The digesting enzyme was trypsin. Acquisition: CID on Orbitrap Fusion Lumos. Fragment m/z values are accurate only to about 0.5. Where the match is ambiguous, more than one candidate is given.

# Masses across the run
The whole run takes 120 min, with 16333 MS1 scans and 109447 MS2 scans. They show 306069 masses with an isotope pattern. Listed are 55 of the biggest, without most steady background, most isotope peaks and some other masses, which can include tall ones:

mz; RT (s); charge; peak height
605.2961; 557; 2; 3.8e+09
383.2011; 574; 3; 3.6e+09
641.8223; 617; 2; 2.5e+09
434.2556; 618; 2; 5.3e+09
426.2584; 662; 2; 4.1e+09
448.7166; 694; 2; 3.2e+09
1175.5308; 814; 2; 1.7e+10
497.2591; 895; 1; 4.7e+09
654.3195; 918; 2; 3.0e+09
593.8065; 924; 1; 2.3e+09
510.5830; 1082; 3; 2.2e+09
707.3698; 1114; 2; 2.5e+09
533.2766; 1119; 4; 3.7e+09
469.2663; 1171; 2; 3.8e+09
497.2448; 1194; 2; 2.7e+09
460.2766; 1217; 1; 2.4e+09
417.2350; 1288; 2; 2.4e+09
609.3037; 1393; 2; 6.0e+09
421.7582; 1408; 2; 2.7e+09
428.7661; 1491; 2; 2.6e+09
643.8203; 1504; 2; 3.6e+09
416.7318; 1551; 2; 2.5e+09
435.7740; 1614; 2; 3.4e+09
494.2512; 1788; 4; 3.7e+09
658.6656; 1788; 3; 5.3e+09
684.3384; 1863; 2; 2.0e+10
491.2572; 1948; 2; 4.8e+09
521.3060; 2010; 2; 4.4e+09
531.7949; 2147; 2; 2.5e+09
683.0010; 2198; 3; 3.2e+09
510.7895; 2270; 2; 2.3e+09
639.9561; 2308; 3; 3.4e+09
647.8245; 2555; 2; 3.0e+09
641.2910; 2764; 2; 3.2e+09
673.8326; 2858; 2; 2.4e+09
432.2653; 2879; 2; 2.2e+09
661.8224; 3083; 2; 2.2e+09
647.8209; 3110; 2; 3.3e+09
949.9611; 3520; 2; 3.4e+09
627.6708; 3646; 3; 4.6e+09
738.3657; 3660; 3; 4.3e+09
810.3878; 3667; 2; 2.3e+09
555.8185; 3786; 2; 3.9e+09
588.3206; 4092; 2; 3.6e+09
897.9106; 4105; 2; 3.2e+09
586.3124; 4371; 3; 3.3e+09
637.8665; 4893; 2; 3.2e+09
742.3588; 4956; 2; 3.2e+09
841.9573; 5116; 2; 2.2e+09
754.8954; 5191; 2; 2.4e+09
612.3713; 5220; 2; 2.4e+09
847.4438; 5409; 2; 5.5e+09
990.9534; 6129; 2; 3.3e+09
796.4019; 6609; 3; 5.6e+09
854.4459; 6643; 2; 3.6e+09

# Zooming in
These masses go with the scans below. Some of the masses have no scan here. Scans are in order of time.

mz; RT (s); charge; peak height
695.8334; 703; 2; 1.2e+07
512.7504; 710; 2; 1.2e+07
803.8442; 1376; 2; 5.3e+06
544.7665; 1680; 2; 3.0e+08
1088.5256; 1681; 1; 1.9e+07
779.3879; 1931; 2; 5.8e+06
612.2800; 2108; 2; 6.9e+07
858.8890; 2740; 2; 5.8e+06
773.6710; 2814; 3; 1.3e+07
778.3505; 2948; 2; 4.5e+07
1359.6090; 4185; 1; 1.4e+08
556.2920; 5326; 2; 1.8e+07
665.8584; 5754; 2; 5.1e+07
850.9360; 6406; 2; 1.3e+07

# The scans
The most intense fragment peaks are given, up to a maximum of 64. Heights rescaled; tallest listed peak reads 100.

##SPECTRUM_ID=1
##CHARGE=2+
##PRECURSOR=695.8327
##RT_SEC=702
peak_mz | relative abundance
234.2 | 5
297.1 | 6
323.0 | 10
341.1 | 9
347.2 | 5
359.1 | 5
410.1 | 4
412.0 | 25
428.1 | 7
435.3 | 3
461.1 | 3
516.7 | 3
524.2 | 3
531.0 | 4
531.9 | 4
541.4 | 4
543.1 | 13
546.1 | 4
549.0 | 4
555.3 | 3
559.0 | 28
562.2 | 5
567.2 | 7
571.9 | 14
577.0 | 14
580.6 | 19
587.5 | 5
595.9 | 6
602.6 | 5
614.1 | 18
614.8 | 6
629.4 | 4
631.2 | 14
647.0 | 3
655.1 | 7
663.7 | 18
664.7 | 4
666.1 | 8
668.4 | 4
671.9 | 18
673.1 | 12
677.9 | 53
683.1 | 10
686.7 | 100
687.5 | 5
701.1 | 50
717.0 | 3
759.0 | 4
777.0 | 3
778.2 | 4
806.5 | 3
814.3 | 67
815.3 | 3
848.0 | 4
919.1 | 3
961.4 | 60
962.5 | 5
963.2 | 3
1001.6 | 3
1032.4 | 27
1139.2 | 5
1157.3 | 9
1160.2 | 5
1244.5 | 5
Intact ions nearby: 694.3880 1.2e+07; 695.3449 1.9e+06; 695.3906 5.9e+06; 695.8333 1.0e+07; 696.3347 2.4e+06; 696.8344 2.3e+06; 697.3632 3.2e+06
Annotated peaks: b3-H2O+ 341.1, b3+ 359.1, y4-H2O+ 410.1, b4-H2O+ 412.0, y4+ 428.1, y10++ 516.7, y5+ 543.1, b5-H2O+ 559.0, y11-H2O++ 571.9, b5+ 577.0, y11++ 580.6, y6+ 614.1, y12++ 631.2, y7-H2O+ 683.1, p-H2O++ 686.7, y7+ 701.1, y8+ 814.3, y8+ isotope 815.3, y9+ 961.4, y9+ isotope 962.5, b9+ 963.2, y10+ 1032.4, b11+ 1157.3
Shortlist:
#1 ETQAFLSADGHSK: secure

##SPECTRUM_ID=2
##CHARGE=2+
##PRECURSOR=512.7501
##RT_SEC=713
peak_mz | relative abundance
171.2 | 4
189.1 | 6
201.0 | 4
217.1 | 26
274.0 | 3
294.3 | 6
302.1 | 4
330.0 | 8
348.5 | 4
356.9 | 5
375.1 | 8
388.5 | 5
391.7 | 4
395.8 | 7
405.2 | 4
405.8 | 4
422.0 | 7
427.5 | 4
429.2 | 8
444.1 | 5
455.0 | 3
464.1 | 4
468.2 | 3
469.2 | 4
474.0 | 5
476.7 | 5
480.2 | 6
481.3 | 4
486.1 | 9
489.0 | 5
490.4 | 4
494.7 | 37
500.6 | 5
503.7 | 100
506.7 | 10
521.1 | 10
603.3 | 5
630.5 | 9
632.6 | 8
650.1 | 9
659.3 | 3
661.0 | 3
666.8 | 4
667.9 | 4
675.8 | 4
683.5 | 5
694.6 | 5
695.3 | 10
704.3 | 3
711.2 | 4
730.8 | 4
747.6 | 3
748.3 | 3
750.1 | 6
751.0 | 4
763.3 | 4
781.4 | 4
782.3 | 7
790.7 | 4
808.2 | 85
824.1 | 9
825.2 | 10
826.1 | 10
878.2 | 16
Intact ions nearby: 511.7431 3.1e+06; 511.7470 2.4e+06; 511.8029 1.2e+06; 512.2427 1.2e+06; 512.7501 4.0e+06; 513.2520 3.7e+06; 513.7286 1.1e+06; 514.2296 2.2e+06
Annotated peaks: b2+ 217.1, b3+ 274.0, b4-H2O+ 356.9, b4+ 375.1, y3+ 422.0, b5-H2O+ 486.1, p-H2O++ 503.7, y4+ 521.1, y5+ 650.1, y7+ 808.2, b8+ 878.2
Shortlist:
#1 SEGTEVQFK: secure

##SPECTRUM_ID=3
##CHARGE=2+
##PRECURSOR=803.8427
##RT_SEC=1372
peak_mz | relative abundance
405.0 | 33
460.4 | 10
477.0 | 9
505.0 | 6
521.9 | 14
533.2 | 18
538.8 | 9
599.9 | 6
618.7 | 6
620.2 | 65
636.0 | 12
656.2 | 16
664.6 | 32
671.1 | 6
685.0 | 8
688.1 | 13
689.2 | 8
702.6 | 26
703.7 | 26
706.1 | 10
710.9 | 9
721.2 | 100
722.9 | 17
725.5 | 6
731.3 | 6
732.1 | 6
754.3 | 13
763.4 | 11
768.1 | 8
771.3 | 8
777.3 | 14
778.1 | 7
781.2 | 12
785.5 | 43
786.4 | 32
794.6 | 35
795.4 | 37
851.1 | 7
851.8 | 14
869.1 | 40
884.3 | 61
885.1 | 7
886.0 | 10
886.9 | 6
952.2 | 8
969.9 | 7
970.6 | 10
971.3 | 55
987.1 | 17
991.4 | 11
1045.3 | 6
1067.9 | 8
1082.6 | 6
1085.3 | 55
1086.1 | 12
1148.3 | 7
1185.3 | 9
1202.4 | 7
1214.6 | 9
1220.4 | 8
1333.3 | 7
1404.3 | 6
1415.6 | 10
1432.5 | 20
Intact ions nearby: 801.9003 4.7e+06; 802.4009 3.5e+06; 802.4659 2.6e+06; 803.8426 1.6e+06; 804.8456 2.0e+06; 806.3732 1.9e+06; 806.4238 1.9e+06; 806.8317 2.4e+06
Annotated peaks: y3+ 405.0, y8-H2O++ 477.0, b4-NH3+ 505.0, b4+ 521.9, y4+ 533.2, y5+ 620.2, b5+ 636.0, y11++ 664.6, b6-NH3+ 706.1, y6+ 721.2, p-H2O++ 794.6, b7-NH3+ 869.1, y7+ 884.3, y7+ isotope 885.1, b7+ 886.0, b7+ isotope 886.9, y8+ 971.3, b8+ 987.1, y9+ 1085.3, b10-NH3+ 1185.3, b10+ 1202.4, b11+ 1333.3, b12+ 1432.5
Shortlist:
#1 YDNENSYTSQMVR: secure

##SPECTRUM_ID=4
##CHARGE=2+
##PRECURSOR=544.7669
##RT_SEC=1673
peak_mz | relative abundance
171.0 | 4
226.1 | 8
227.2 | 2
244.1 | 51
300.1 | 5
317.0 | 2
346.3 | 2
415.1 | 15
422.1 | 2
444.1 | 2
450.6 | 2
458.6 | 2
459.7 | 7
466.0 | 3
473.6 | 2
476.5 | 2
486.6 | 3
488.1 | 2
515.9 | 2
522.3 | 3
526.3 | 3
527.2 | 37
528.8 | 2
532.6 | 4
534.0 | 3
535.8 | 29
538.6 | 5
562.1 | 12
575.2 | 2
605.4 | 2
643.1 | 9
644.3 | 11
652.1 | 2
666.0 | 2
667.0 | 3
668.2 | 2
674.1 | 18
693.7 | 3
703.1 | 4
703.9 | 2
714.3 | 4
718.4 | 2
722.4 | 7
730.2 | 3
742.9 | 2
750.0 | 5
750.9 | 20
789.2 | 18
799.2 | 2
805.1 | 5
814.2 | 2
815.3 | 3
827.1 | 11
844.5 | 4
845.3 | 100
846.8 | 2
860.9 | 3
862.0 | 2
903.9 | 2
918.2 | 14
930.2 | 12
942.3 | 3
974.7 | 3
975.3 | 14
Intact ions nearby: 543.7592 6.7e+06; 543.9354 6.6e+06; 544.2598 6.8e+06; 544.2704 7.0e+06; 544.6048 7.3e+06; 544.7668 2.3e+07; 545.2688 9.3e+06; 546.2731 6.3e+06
Annotated peaks: b2+ 171.0, y2-H2O+ 226.1, y2+ 244.1, b3+ 300.1, b4+ 415.1, y8++ 459.7, y5+ 527.2, p-H2O++ 535.8, b5+ 562.1, y6+ 674.1, b7+ 730.2, y7+ 789.2, b8+ 845.3, y8+ 918.2, b9+ 942.3, y9+ 975.3
Shortlist:
#1 IGEDFPADPK: secure

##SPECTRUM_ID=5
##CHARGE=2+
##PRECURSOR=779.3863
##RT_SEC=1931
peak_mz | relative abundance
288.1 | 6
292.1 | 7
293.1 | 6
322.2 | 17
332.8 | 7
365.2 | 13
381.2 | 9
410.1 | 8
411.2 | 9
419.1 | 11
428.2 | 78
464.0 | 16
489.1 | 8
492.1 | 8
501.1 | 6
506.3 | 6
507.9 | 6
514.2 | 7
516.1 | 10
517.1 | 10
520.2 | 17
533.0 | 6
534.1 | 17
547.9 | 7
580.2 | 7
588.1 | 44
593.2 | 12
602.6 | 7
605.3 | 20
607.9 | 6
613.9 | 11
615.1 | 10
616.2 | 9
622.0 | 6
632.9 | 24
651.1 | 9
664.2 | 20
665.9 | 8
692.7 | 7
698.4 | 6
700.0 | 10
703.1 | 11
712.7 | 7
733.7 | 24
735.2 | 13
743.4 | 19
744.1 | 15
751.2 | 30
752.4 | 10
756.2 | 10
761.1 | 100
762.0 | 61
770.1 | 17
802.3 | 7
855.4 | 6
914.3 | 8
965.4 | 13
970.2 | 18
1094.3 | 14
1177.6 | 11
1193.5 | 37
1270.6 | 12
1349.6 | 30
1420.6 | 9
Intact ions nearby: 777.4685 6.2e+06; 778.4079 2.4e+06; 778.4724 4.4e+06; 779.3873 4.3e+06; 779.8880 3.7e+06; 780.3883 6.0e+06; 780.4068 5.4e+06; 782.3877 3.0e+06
Annotated peaks: y2+ 288.1, b4+ 365.2, b8++ 428.2, y9++ 547.9, y5+ 588.1, b6+ 593.2, b7+ 756.2, y7+ 802.3, b8+ 855.4, y8+ 965.4, y10+ 1193.5, b12+ 1270.6, y12+ 1349.6, y13+ 1420.6
Shortlist:
#1 HAGVVEYVDGNEIR: secure

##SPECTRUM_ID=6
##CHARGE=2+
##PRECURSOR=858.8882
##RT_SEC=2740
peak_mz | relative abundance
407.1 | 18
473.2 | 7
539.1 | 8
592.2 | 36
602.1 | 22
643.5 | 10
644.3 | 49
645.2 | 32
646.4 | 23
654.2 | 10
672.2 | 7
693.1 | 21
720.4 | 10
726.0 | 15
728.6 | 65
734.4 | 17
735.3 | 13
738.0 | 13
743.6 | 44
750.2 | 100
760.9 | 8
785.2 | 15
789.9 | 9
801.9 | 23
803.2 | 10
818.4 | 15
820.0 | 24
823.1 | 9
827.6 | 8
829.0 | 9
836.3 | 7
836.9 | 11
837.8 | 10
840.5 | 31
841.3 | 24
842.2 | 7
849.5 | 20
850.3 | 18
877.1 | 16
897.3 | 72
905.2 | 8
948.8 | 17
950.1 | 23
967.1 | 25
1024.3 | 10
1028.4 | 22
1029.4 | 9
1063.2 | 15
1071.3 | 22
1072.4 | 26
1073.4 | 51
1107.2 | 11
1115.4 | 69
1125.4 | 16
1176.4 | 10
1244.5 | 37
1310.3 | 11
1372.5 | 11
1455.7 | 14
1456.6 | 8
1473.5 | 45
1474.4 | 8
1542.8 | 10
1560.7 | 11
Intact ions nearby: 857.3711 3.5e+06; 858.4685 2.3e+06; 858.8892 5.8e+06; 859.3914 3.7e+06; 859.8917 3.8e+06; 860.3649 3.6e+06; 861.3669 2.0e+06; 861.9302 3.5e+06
Annotated peaks: y3+ 407.1, b4+ 473.2, y5+ 592.2, b5+ 602.1, b6-NH3+ 672.2, y6+ 693.1, y13++ 743.6, y7+ 750.2, b7-NH3+ 803.2, y8+ 897.3, b8+ 967.1, b9+ 1024.3, y9+ 1028.4, y9+ isotope 1029.4, y10+ 1115.4, b10+ 1125.4, y11+ 1244.5, b12+ 1310.3, y12+ 1372.5, b13+ 1473.5, b13+ isotope 1474.4
Shortlist:
#1 MVNQESMFGTGQYPK: secure

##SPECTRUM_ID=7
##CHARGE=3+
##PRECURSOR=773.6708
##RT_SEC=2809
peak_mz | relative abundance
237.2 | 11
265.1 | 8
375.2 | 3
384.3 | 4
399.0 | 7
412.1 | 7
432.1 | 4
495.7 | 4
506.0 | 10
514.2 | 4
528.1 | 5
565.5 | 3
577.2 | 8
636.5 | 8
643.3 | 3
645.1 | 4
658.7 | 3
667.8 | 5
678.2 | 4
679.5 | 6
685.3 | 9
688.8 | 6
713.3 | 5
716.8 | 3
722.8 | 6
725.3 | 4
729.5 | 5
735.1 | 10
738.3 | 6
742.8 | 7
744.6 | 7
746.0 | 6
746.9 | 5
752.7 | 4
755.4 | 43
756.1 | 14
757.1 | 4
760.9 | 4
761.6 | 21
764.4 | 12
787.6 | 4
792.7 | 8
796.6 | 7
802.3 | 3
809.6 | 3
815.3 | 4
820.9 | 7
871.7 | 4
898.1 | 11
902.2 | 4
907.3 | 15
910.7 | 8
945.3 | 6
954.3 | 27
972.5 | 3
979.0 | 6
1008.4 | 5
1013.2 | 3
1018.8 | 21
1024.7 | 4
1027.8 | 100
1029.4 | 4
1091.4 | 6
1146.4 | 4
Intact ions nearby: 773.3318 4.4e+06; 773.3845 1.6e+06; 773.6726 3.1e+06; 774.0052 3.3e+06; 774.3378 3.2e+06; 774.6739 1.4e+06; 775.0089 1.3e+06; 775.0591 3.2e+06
Annotated peaks: a2+ 237.2, b2+ 265.1, y3+ 375.2, b3+ 412.1, y4+ 506.0, y5+ 577.2, y18+++ 636.5, y6+ 678.2, y7+ or b13++ 735.1, b14++ 792.7, b16++ 871.7, y9+ or b17++ 907.3, y17++ 910.7, y18++ 954.3, y10+ 1008.4, y19-H2O++ 1018.8, y19++ 1027.8
Shortlist:
#1 TYFSC[+125.0477]TSAHTSTGDGTAMVTR: secure

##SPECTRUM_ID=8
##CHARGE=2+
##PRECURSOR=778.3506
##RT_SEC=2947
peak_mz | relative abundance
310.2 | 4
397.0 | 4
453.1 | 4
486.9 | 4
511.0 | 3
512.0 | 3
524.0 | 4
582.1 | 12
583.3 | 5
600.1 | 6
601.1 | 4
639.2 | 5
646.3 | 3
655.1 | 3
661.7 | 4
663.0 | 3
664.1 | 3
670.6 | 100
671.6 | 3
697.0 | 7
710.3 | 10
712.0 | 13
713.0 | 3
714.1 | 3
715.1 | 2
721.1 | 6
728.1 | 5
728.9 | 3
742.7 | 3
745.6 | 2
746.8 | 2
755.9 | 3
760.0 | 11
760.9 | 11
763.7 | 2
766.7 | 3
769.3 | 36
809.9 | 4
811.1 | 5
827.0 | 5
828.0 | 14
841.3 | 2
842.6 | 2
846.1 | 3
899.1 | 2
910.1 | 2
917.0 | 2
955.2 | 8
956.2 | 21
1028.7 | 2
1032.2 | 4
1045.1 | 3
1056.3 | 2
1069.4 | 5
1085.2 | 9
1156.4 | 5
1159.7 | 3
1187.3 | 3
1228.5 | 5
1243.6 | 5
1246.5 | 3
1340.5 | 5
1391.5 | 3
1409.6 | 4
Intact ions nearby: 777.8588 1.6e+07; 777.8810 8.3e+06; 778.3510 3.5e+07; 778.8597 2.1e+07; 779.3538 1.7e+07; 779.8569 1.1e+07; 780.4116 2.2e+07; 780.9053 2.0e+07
Annotated peaks: y2+ 310.2, b6-H2O+ 453.1, y4+ 524.0, b7-H2O+ 582.1, b7+ 600.1, y5+ 639.2, y12++ 670.6, b8-H2O+ 697.0, y6+ 710.3, p-H2O++ 769.3, b9-H2O+ 828.0, y7+ 841.3, b9+ 846.1, y8+ 956.2, b11+ 1032.2, y9+ 1085.2, y10+ 1156.4, b13-H2O+ 1228.5, b13+ 1246.5, y12+ 1340.5, b14-H2O+ 1391.5, b14+ 1409.6
Shortlist:
#1 GGTPSAEDMADTIYK: secure

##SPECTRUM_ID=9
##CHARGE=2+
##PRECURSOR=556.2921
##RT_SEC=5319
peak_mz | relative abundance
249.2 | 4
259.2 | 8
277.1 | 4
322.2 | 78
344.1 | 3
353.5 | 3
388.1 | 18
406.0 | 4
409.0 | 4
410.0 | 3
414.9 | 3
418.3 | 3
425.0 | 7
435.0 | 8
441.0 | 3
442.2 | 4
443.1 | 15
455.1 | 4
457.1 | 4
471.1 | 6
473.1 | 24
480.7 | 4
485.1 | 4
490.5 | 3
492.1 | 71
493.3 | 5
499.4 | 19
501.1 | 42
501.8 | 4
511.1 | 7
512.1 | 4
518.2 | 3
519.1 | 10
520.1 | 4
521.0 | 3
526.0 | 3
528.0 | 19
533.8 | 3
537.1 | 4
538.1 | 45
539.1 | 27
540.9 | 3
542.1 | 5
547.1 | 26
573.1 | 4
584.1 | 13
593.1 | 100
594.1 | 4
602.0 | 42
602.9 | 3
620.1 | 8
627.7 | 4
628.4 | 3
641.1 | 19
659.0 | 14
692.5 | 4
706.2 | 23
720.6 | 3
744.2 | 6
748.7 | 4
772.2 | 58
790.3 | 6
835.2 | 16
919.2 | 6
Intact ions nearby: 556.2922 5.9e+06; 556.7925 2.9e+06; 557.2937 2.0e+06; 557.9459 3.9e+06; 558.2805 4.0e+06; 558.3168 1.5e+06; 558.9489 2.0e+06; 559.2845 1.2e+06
Annotated peaks: y2+ 322.2, b3-H2O+ 388.1, b3+ 406.0, y3+ 435.0, y4+ 492.1, b4-H2O+ 501.1, b4+ 519.1, b4+ isotope 520.1, p-H2O++ 547.1, y5+ 593.1, y5+ isotope 594.1, b5-H2O+ 602.0, b5-H2O+ isotope 602.9, b5+ 620.1, y6+ 706.2, b7-H2O+ 772.2, b7+ 790.3, y7+ 835.2, b8-H2O+ 919.2
Shortlist:
#1 EFEITGIFR: secure

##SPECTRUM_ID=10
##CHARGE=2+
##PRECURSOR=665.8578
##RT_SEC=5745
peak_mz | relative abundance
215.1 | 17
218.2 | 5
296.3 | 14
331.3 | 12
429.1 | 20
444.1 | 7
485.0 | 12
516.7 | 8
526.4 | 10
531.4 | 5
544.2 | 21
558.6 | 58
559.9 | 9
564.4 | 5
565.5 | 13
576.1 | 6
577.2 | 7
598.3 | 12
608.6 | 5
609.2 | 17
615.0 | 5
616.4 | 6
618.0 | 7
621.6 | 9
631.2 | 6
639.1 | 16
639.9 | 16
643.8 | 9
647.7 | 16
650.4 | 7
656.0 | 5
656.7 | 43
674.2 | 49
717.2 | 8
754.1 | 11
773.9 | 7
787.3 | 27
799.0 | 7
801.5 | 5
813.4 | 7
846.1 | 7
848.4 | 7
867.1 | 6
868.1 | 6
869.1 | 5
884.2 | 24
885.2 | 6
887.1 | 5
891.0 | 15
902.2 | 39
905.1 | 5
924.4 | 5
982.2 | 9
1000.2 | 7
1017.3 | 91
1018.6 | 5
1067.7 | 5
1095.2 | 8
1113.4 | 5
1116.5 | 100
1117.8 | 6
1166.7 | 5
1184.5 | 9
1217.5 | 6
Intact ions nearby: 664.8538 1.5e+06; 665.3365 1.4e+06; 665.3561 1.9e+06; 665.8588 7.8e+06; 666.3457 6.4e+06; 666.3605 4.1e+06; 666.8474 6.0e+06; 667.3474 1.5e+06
Annotated peaks: b2+ 215.1, y2+ 218.2, b3-H2O+ 296.3, y3+ 331.3, b4+ 429.1, y4+ 444.1, b5+ 544.2, y10++ 558.6, y11++ 609.2, p-H2O++ 656.7, y6+ 674.2, b7-H2O+ 754.1, y7+ 787.3, b8+ 887.1, y8+ 902.2, b9-H2O+ 982.2, y9+ 1017.3, b10+ 1113.4, y10+ 1116.5, b11+ 1184.5, y11+ 1217.5
Shortlist:
#1 LTVDDIDDILAK: secure

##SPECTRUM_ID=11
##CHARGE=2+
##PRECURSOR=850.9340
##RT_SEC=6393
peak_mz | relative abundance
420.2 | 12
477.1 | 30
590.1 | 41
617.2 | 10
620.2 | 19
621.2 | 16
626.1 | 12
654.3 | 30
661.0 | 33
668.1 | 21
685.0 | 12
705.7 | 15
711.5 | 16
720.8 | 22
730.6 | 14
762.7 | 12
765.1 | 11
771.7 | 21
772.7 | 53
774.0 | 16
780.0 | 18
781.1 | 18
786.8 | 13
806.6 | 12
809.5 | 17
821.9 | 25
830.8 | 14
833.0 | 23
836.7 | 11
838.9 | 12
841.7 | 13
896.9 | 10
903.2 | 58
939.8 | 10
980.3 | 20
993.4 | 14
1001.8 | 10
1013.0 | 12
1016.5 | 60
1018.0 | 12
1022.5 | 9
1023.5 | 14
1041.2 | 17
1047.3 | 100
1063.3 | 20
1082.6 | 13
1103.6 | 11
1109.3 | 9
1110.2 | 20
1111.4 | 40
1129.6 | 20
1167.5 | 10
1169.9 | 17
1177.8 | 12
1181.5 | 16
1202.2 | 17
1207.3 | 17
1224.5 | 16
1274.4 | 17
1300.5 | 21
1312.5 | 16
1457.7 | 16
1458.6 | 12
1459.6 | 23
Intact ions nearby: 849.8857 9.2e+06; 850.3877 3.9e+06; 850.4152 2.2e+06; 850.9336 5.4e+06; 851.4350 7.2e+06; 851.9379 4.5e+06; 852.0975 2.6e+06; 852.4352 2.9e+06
Annotated peaks: y3+ 420.2, y4+ 477.1, y5+ 590.1, y6+ 661.0, b7-NH3+ 668.1, b7+ 685.0, y14++ 771.7, y7+ 774.0, p-H2O++ 841.7, y8+ 903.2, y9+ 1016.5, b10-H2O+ 1022.5, b11+ 1111.4, y10+ 1129.6, b12+ 1224.5, y12+ 1300.5
Shortlist:
#1 ASNQGNIIELALGYTH: secure

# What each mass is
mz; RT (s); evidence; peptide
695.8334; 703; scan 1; ETQAFLSADGHSK
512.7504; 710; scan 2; SEGTEVQFK
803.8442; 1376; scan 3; YDNENSYTSQMVR
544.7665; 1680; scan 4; IGEDFPADPK
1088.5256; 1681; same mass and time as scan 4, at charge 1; IGEDFPADPK
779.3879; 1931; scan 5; HAGVVEYVDGNEIR
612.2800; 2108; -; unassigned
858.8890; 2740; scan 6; MVNQESMFGTGQYPK
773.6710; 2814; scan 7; TYFSC[+125.0477]TSAHTSTGDGTAMVTR
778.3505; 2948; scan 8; GGTPSAEDMADTIYK
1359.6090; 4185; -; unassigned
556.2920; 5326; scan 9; EFEITGIFR
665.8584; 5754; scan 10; LTVDDIDDILAK
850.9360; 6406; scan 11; ASNQGNIIELALGYTH